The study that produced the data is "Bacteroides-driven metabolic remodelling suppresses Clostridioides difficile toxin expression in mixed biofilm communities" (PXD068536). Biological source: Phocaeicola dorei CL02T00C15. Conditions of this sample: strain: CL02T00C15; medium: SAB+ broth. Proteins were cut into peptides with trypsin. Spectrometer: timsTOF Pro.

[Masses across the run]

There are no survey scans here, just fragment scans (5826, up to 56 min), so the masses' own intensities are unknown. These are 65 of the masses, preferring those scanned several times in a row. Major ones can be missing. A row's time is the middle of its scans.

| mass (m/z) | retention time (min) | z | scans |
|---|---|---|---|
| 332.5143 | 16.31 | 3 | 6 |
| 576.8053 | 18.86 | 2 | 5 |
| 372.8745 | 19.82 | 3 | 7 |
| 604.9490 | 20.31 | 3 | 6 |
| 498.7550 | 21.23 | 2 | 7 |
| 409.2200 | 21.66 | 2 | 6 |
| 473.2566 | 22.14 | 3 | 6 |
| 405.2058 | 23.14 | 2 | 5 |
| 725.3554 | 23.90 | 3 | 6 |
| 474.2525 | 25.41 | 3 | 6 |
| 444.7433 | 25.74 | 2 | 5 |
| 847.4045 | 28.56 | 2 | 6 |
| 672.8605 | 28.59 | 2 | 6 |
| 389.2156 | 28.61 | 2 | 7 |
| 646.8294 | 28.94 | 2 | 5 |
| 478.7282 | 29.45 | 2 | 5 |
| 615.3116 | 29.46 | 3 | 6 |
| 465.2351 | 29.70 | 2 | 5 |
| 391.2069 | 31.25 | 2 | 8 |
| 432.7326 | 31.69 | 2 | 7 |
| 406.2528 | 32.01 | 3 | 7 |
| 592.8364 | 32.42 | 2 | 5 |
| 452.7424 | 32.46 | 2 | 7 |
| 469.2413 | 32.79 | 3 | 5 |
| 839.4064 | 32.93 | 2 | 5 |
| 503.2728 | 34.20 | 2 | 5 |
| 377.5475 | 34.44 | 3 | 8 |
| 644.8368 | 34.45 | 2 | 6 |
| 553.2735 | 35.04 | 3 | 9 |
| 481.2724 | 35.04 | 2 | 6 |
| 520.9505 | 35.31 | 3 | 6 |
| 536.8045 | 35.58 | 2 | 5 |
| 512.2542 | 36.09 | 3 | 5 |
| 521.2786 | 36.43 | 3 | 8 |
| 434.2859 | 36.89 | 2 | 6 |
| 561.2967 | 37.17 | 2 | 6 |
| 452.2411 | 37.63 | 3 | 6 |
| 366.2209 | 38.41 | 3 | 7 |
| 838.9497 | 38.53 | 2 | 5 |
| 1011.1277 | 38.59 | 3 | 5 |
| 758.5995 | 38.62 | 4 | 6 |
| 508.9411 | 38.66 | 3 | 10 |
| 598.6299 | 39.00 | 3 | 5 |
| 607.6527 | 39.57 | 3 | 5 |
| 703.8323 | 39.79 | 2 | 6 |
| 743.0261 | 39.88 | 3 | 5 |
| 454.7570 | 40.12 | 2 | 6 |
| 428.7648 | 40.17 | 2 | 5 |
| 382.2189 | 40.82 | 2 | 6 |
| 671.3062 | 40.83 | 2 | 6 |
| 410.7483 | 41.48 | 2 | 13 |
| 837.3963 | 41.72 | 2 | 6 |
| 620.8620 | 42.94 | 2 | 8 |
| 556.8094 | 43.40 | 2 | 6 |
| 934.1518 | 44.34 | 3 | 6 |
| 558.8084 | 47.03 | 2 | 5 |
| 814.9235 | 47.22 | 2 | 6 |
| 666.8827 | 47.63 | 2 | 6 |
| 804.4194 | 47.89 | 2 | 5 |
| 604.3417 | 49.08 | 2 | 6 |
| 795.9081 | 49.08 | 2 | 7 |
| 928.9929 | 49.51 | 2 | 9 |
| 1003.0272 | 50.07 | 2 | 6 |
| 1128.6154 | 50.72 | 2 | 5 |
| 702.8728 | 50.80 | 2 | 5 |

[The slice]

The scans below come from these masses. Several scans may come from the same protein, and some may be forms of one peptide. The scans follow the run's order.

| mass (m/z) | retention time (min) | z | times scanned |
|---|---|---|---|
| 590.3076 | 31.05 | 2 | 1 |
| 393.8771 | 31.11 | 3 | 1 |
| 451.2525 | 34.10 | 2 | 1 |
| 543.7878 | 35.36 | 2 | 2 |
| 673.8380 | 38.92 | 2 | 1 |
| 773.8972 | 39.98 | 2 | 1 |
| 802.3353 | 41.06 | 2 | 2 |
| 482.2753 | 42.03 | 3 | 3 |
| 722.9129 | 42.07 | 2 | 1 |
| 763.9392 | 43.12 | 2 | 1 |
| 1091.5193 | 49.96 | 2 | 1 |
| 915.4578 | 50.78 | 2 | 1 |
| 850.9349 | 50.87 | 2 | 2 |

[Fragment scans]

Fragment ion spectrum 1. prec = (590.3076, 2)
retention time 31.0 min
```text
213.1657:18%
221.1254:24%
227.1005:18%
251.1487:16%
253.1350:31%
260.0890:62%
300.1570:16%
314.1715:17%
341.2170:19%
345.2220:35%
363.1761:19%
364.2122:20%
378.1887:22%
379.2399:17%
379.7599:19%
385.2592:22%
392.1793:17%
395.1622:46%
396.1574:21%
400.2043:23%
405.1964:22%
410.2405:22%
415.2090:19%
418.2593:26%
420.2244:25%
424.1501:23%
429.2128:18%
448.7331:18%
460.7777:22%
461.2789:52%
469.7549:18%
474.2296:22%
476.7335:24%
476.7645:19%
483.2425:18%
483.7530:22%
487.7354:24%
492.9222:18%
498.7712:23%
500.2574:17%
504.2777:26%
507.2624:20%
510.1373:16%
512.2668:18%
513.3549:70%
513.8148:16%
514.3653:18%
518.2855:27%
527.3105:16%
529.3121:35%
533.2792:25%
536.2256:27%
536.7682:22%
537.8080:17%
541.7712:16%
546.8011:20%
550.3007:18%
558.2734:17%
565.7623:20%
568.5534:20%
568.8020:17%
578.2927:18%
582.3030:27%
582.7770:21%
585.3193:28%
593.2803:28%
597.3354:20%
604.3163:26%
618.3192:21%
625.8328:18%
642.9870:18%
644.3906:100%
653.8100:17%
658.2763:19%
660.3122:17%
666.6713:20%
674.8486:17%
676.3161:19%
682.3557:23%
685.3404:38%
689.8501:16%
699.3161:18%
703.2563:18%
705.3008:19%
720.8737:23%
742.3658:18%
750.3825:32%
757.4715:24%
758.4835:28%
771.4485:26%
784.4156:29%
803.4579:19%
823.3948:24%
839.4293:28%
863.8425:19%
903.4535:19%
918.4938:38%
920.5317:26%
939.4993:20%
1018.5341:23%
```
Marked peaks: y5 644.3906; y4 513.3549; b3 260.0890; y8++ 518.2855; b5 536.2256; y7 920.5317; y6 757.4715; y8-NH3 1018.5341; y7++ 460.7777; y3 385.2592; y9++ 546.8011; y6++ 379.2399
Suggested sequence: SGDYIMKPIR [very likely]

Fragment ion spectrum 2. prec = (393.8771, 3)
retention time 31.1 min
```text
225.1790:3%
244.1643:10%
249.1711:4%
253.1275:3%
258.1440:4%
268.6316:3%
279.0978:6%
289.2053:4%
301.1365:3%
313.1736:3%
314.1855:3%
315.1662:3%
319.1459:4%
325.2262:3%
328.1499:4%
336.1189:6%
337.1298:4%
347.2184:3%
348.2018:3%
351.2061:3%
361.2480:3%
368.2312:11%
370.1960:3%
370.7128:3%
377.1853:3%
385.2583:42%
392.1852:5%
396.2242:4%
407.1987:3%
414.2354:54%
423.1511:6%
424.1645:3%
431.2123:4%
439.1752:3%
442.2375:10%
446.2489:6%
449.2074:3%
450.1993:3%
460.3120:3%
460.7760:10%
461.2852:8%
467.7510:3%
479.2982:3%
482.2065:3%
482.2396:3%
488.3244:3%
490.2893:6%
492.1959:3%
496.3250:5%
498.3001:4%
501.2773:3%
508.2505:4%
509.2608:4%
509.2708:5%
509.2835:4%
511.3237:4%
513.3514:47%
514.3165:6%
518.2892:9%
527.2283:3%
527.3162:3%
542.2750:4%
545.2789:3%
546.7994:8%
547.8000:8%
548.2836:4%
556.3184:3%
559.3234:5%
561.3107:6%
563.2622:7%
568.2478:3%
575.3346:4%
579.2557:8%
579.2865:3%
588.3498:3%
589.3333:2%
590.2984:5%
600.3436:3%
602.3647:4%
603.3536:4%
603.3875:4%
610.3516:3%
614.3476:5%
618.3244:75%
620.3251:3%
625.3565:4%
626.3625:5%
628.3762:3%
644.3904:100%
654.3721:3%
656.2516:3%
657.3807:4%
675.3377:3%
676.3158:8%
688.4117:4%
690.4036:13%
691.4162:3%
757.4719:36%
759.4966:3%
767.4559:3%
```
The same neutral mass as scan 1, at another charge and at about the same time. Shared peaks include that scan's y3, y4, y5, y6, y7++, y8++ and y9++.
Marked peaks: y5 644.3904; y4 513.3514; y3 385.2583; y6 757.4719; y3-NH3 368.2312; y7++ 460.7760; y8++ 518.2892; y9++ 546.7994; int GDY 336.1189; b4 423.1511; y4-NH3 496.3250; int DYI 392.1852; y8-H2O++ 509.2835; y5-NH3++ 314.1855; int GDYI 449.2074
Suggested sequence: SGDYIMKPIR [near certain]

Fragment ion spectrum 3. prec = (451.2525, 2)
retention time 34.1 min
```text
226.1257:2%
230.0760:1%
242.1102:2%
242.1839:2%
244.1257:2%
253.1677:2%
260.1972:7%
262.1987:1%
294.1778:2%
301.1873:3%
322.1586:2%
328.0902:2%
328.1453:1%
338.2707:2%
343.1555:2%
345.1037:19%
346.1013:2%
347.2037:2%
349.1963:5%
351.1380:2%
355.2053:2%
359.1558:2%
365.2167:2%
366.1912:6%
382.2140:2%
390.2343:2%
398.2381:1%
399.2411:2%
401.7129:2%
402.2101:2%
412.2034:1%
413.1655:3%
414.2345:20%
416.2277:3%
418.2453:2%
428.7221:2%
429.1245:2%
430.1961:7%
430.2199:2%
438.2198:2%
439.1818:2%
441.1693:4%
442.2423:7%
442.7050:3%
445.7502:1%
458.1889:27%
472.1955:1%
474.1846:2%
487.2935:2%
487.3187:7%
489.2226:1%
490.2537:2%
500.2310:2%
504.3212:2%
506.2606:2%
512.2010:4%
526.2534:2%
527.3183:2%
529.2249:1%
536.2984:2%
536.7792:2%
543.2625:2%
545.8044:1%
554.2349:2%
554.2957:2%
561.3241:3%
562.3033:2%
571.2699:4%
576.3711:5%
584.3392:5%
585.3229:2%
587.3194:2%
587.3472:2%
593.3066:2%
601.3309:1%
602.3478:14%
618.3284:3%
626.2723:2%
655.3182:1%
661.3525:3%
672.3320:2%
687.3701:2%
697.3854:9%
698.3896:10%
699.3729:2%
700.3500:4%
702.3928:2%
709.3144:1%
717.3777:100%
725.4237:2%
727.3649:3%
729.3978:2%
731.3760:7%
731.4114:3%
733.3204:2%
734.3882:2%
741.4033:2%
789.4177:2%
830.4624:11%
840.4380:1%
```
Marked peaks: y6 717.3777; int IDDN 458.1889; int DDN 345.1037; y5 602.3478; y7 830.4624; y4 487.3187; y2 260.1972; y5-H2O 584.3392; y6-NH3 700.3500; b5-NH3 512.2010; y6-H2O 699.3729; y5-NH3 585.3229; y2-H2O 242.1839; b5 529.2249
Suggested sequence: AIDDNILK [near certain]

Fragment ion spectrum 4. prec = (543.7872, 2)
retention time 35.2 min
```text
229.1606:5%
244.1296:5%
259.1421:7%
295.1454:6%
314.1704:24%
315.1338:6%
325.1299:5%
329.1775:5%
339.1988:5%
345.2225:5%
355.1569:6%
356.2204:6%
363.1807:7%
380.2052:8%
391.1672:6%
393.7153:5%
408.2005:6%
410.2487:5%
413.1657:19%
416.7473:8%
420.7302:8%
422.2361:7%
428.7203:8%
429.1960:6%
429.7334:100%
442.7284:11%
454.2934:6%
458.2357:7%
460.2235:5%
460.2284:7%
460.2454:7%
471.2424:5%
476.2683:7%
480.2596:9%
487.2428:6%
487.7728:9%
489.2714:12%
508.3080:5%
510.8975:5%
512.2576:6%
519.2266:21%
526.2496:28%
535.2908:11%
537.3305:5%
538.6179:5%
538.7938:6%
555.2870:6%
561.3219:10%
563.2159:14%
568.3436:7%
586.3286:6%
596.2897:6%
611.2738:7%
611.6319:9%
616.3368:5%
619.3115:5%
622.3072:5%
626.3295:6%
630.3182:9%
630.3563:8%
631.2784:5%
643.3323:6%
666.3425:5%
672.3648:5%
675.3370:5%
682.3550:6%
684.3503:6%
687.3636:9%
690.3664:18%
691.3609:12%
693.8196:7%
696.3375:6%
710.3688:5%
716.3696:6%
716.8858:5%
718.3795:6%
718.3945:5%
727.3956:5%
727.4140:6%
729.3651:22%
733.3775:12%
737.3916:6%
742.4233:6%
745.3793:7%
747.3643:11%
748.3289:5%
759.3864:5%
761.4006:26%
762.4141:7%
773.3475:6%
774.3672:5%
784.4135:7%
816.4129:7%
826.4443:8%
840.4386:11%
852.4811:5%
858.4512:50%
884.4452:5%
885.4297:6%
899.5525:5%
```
Marked peaks: y8++ 429.7334; y8 858.4512; b5 526.2496; y7 761.4006; int PAED 413.1657; y6 690.3664; y8-H2O 840.4386; y5 561.3219; y8-H2O++ 420.7302; int AEDI 429.1960
Suggested sequence: DIPAEDIVSK [very likely]

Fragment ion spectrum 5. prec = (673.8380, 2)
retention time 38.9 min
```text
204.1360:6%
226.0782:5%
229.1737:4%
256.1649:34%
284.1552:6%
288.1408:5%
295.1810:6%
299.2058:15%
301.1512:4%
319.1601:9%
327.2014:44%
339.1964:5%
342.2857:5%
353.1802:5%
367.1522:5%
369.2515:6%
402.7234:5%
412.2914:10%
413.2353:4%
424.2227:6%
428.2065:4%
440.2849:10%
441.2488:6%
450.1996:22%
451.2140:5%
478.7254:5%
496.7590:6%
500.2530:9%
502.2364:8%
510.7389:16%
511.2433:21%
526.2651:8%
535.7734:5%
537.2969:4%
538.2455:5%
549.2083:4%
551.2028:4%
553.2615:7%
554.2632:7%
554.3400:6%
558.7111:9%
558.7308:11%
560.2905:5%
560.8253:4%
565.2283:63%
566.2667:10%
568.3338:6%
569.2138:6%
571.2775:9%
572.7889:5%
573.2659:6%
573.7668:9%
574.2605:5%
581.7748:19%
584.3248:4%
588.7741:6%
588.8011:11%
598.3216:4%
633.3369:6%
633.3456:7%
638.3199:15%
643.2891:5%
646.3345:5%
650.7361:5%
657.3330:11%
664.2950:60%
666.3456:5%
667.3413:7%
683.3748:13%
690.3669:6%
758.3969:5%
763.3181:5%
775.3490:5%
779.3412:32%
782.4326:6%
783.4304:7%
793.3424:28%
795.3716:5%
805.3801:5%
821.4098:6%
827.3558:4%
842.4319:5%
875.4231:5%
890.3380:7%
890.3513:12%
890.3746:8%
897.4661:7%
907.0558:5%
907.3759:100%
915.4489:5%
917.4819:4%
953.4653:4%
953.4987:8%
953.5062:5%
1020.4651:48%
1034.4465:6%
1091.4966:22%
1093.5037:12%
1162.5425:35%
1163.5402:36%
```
Marked peaks: y8 907.3759; y5 565.2283; y6 664.2950; y9 1020.4651; b4 327.2014; y11 13C 1163.5402; y11 1162.5425; b3 256.1649; y7 793.3424; y10 1091.4966; y4 450.1996; y11++ 581.7748; y9++ 510.7389; y12++ 638.3199; a4 299.2058; b7 683.3748; y8-NH3 890.3513; a5 412.2914; b5 440.2849; y3 319.1601; b9 897.4661; b6 554.3400; y11-NH3++ 573.2659; int IAAL 369.2515; y2 204.1360; b8 782.4326; b7-NH3 666.3456; y3-H2O 301.1512; b6-NH3 537.2969
Suggested sequence: AIAALNEVDMDGK [near certain]

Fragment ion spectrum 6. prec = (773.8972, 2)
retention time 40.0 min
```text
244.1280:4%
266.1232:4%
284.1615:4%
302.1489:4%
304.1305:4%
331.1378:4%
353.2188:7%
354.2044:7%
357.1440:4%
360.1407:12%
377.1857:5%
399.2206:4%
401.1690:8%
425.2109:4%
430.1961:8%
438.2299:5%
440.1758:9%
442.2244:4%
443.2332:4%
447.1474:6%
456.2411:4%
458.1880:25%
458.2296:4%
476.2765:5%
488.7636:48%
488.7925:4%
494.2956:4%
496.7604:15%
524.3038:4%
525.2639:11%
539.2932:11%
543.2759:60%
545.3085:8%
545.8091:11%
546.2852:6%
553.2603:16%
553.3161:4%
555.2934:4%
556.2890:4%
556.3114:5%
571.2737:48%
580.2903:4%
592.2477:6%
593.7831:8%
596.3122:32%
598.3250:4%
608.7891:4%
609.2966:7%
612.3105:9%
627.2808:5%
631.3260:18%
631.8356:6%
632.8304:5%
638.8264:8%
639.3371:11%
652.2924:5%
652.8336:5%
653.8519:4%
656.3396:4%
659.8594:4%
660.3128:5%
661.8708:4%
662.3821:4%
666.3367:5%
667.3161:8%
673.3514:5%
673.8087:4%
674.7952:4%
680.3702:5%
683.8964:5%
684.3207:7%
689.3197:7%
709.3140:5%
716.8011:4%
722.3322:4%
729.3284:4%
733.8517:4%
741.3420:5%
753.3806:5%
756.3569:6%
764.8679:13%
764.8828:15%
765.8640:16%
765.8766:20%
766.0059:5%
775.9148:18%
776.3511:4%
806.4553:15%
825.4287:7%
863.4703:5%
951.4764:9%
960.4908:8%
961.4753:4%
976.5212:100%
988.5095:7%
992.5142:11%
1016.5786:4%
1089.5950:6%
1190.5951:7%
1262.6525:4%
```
Marked peaks: none
Suggested sequence: no reliable match

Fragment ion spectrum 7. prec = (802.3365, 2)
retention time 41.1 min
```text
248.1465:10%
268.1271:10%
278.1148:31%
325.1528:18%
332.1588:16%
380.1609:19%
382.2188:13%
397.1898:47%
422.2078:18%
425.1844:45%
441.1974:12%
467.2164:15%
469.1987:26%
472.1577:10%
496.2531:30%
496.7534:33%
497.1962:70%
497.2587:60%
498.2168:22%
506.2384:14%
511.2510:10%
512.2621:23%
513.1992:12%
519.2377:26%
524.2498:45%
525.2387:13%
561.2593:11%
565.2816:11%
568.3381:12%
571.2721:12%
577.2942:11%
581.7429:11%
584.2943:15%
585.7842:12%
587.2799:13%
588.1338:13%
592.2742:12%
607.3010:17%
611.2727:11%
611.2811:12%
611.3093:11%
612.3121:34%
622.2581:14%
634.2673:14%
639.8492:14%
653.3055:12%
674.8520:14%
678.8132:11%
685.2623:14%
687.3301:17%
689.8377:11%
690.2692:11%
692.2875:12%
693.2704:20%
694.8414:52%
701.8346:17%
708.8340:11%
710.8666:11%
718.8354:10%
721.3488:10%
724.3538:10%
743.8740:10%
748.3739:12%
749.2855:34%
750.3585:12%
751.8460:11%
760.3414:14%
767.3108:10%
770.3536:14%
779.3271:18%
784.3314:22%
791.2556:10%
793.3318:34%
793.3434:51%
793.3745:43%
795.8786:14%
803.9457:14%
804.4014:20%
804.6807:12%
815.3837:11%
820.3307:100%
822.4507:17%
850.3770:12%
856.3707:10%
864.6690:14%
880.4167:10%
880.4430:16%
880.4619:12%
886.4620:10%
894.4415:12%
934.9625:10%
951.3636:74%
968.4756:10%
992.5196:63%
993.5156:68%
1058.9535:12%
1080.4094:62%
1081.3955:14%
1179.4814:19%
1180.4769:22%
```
Marked peaks: y8 820.3307; y9 951.3636; y10 1080.4094; b5 524.2498; b4 425.1844; y7 749.2855; precursor-H2O++ 793.3318; b3 278.1148; a5 496.2531; y5 519.2377; b7 784.3314; y11 13C 1180.4769; y11 1179.4814; y6 634.2673; b5-H2O 506.2384; b6 653.3055; y13++ 692.2875; y11-NH3++ 581.7429
Suggested sequence: GYGFVEMADDEAGDK [near certain]

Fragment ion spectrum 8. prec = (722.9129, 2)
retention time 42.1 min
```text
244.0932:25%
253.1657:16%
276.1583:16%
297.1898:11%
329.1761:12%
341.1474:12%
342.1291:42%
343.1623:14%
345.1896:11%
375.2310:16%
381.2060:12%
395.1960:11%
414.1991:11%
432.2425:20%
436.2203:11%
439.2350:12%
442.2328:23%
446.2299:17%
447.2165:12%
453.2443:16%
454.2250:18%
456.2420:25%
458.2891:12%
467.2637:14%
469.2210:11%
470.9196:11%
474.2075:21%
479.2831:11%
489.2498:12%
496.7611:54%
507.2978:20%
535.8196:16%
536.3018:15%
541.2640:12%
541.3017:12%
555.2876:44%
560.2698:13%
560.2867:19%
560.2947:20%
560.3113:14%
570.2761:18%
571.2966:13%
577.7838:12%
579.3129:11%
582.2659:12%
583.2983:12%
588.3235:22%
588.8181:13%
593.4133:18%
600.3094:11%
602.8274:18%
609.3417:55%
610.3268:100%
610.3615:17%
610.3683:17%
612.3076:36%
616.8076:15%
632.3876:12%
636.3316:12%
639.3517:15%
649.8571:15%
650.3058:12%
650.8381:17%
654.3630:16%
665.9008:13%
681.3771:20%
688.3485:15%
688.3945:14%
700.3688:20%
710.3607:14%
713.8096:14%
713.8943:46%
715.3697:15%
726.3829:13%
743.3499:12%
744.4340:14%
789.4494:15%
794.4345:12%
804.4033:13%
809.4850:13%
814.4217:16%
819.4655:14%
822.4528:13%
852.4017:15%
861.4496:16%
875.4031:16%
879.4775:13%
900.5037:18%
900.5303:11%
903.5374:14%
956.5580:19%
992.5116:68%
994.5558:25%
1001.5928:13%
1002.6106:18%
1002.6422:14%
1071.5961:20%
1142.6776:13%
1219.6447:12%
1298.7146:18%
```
Marked peaks: precursor-H2O++ 713.8943; y11++ 588.3235; b9++ 507.2978; y4 432.2425; b8 956.5580; b5 593.4133; b12 1298.7146; y3 375.2310; y2 276.1583; b2-NH3 253.1657; b12++ 649.8571; y8 852.4017; b7 809.4850; y6 636.3316; y11-H2O++ 579.3129
Suggested sequence: LRPLIESFGGVEK [near certain]

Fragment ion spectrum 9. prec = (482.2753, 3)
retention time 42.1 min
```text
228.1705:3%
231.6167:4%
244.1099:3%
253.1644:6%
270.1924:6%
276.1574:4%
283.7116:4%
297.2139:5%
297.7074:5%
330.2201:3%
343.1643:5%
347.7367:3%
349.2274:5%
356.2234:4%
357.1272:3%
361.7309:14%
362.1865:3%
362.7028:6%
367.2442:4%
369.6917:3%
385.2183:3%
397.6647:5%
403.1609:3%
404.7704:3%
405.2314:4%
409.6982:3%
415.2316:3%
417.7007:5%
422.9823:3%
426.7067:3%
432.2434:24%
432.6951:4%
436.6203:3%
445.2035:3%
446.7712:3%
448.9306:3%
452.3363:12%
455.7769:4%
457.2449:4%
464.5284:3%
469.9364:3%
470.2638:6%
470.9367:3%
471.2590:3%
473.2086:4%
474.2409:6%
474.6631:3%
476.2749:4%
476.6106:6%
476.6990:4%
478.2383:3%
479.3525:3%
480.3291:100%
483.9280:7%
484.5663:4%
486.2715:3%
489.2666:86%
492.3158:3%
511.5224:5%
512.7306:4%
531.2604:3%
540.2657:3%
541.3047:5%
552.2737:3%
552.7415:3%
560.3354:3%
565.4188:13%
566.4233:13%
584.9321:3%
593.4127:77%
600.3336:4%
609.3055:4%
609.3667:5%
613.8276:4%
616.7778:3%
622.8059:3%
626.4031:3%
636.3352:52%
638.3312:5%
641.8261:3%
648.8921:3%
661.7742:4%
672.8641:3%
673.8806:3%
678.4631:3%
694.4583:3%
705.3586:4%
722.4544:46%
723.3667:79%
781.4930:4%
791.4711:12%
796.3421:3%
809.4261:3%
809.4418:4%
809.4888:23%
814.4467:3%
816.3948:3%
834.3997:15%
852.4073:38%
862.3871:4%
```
The same neutral mass as scan 8, in a different charge state and at about the same time. Shared peaks include that scan's b5, b7, y2, y4, y6 and y8.
Marked peaks: b4 480.3291; y5 489.2666; y7 723.3667; b5 593.4127; y6 636.3352; b6 722.4544; y8 852.4073; y4 432.2434; b7 809.4888; y8-H2O 834.3997; b6++ 361.7309; a5 565.4188; b7-H2O 791.4711; a4 452.3363; b2-NH3 253.1644; b2 270.1924; b8-NH3++ 470.2638; y9-H2O++ 474.2409; precursor-H2O+++ 13C 476.6106; y8-H2O++ 417.7007; b5++ 297.2139; precursor-H2O+++ 476.2749; a7 781.4930; b3 367.2442; y7-H2O 705.3586; y2 276.1574; a6 694.4583; y7++ 362.1865; y5-H2O 471.2590; y8++ 426.7067
Suggested sequence: LRPLIESFGGVEK [near certain]

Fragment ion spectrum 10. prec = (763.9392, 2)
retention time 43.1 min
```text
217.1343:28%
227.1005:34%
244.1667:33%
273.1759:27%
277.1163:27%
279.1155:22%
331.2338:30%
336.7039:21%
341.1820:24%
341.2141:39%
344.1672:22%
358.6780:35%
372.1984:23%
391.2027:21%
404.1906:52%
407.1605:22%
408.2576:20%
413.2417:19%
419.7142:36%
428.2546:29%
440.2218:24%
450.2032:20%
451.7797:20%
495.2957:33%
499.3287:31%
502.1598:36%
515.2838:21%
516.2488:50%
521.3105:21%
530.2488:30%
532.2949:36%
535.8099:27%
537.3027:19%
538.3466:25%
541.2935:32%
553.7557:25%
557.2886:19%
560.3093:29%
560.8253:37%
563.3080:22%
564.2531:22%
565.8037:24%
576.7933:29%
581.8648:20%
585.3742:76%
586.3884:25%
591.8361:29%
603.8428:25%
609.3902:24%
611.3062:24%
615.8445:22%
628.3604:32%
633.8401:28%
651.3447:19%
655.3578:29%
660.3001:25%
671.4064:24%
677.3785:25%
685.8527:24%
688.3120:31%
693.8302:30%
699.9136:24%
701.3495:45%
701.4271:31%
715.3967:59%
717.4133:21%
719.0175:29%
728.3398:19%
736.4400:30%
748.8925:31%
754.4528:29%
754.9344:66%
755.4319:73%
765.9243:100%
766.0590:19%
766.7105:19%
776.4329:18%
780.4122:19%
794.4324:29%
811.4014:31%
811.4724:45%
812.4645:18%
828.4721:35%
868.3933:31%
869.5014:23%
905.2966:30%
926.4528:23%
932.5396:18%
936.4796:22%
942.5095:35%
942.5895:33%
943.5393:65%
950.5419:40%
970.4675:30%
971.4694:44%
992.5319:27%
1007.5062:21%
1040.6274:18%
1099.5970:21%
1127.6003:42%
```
Marked peaks: y5 585.3742; precursor-NH3++ 755.4319; precursor-H2O++ 754.9344; y7 811.4724; y8-NH3 950.5419; y10-NH3++ 560.8253; b8 942.5095; b5 560.3093; b2 277.1163
Suggested sequence: EFLVARPEPSLLR [very likely]

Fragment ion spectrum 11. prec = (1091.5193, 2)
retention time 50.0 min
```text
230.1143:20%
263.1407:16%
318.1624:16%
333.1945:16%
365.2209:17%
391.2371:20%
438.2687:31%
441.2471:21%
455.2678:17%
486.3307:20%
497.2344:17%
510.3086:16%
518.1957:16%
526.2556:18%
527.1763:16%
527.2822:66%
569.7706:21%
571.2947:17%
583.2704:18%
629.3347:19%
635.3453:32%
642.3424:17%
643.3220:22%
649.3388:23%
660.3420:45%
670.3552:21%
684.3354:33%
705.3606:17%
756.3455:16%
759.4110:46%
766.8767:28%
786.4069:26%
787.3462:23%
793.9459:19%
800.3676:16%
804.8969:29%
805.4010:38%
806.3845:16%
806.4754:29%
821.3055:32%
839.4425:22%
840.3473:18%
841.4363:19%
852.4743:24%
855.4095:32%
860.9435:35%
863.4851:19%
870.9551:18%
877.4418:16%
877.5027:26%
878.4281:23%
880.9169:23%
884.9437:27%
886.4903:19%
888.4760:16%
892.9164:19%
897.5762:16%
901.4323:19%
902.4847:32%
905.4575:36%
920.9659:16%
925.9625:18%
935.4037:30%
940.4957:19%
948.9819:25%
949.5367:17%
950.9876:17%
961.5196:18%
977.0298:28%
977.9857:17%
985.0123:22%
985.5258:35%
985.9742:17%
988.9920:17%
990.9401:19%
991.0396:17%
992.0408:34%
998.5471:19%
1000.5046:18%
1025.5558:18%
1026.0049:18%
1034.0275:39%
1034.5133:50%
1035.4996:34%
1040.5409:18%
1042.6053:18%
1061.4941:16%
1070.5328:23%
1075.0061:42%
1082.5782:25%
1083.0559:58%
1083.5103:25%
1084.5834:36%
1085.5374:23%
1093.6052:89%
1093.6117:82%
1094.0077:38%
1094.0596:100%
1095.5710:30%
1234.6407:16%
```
Marked peaks: none
Suggested sequence: unassigned

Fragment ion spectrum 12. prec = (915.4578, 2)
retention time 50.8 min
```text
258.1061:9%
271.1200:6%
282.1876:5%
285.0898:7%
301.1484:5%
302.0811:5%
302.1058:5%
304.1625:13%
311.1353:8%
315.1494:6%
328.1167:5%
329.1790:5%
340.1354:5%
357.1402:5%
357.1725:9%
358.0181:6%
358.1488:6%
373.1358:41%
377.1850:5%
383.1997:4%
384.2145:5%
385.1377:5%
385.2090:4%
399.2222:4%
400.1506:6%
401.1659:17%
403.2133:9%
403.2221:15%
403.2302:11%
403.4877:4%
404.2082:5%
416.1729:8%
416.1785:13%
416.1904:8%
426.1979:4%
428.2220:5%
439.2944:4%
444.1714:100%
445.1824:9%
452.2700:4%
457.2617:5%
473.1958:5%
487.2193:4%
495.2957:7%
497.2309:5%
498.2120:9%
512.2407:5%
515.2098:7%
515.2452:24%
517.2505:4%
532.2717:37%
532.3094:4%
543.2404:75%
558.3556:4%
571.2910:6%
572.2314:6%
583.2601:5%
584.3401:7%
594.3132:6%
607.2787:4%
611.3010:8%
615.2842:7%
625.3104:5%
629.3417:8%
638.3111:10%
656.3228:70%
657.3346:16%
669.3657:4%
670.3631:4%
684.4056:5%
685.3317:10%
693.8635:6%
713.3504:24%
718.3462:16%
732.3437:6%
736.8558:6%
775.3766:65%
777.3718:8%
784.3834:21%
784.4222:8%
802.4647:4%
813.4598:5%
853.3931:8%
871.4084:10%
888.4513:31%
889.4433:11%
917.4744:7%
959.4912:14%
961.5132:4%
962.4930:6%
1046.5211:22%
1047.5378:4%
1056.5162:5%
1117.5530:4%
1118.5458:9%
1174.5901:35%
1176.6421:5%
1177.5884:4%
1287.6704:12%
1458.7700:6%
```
Marked peaks: b5 444.1714; b6 543.2404; b7 656.3228; y6 775.3766; b4 373.1358; y4 532.2717; y11 1174.5901; y7 888.4513; b8 713.3504; y4-NH3 515.2452; y9 1046.5211; b9 784.3834; y5 718.3462; y8 959.4912; a5 416.1785; y2 304.1625; y12 1287.6704; y3 403.2302; b10 871.4084; b7-H2O 638.3111; int ADA 258.1061; b10-H2O 853.3931; y13++ 693.8635; int LGAS 329.1790; y10 1117.5530
Suggested sequence: DADAAVLGASALGWEVRE [near certain]

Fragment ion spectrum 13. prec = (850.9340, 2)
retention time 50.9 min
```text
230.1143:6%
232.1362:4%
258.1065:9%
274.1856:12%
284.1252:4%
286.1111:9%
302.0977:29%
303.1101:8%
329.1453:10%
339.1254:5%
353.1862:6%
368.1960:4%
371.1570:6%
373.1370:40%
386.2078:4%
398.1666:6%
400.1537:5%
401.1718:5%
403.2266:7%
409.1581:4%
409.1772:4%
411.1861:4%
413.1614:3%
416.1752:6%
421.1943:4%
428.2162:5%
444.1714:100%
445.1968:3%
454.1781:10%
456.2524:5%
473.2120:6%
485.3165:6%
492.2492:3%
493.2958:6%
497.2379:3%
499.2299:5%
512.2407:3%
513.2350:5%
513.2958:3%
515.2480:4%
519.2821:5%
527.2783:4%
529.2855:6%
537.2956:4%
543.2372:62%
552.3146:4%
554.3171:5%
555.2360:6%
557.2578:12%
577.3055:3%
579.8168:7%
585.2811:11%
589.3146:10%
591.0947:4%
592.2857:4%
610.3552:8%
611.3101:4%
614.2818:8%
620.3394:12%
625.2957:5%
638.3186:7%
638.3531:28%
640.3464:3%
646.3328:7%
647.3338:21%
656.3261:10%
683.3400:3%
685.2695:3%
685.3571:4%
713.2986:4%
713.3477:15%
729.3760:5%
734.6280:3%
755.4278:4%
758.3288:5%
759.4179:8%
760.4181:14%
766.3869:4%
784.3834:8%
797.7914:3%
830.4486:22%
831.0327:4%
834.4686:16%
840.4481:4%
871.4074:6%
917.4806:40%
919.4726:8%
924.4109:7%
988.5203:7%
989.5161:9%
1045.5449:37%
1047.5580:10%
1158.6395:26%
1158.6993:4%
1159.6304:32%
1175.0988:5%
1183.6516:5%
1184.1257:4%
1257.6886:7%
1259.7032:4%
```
Compared with scan 12, this peptide measures about 129.05 Da lighter. Shared peaks include scan 12's b4, b5, b6, b7, b8, b9 and b10. Shifted by that mass: that scan's y3 to 274.1856 (y2 here), y4 to 403.2266 (y3 here), y6 to 646.3328 (y5 here), y7 to 759.4179 (y6 here), y8 to 830.4486 (y7 here).
Marked peaks: b5 444.1714; b6 543.2372; b4 373.1370; y8 917.4806; y10 1045.5449; b3 302.0977; y11 1158.6395; y7 830.4486; b8 713.3477; y2 274.1856; y12-H2O++ 620.3394; b7 656.3261; int ADAA 329.1453; y4 589.3146; int ADA 258.1065; y9 13C 989.5161; b9 784.3834; y6 759.4179; y9 988.5203; y12 1257.6886; y11++ 579.8168; b7-H2O 638.3186; y3 403.2266; y5 646.3328; b10 871.4074; a5 416.1752; int ASA 230.1143; a6 515.2480; y3-NH3 386.2078; b9-H2O 766.3869
Suggested sequence: DADAAVLGASALGWEVR [near certain]

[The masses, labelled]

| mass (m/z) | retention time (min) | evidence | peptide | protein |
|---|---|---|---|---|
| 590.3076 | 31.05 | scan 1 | SGDYIMKPIR | ROK family protein (A0A5C6LDK4) |
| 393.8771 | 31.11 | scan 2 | SGDYIMKPIR | ROK family protein (A0A5C6LDK4) |
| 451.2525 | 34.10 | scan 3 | AIDDNILK | ROK family protein (A0A5C6LDK4) |
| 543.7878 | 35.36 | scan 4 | DIPAEDIVSK | ROK family protein (A0A5C6LDK4) |
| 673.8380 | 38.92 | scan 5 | AIAALNEVDMDGK | RNA-binding protein (A0A5C6KDW7) |
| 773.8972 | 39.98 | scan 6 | unassigned | - |
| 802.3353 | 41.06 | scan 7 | GYGFVEMADDEAGDK | RNA-binding protein (A0A5C6KDW7) |
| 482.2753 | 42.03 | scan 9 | LRPLIESFGGVEK | ROK family protein (A0A5C6LDK4) |
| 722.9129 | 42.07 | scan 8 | LRPLIESFGGVEK | ROK family protein (A0A5C6LDK4) |
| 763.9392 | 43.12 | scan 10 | EFLVARPEPSLLR | ROK family protein (A0A5C6LDK4) |
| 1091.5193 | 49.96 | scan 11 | unassigned | - |
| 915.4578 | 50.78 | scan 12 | DADAAVLGASALGWEVRE | ROK family protein (A0A5C6LDK4) |
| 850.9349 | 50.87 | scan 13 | DADAAVLGASALGWEVR | ROK family protein (A0A5C6LDK4) |

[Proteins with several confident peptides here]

- Scans 1, 2, 3, 4, 8, 9, 10, 12 and 13: 7 peptides of ROK family protein (FSA04_03195, A0A5C6LDK4). These scans cover residues 56-68, 202-224, 273-282, 284-291 and 306-323 of its 323 residues.
- Scans 5 and 7: 2 peptides of RNA-binding protein (FSA04_17790, A0A5C6KDW7). These scans cover residues 43-70 of its 123 residues.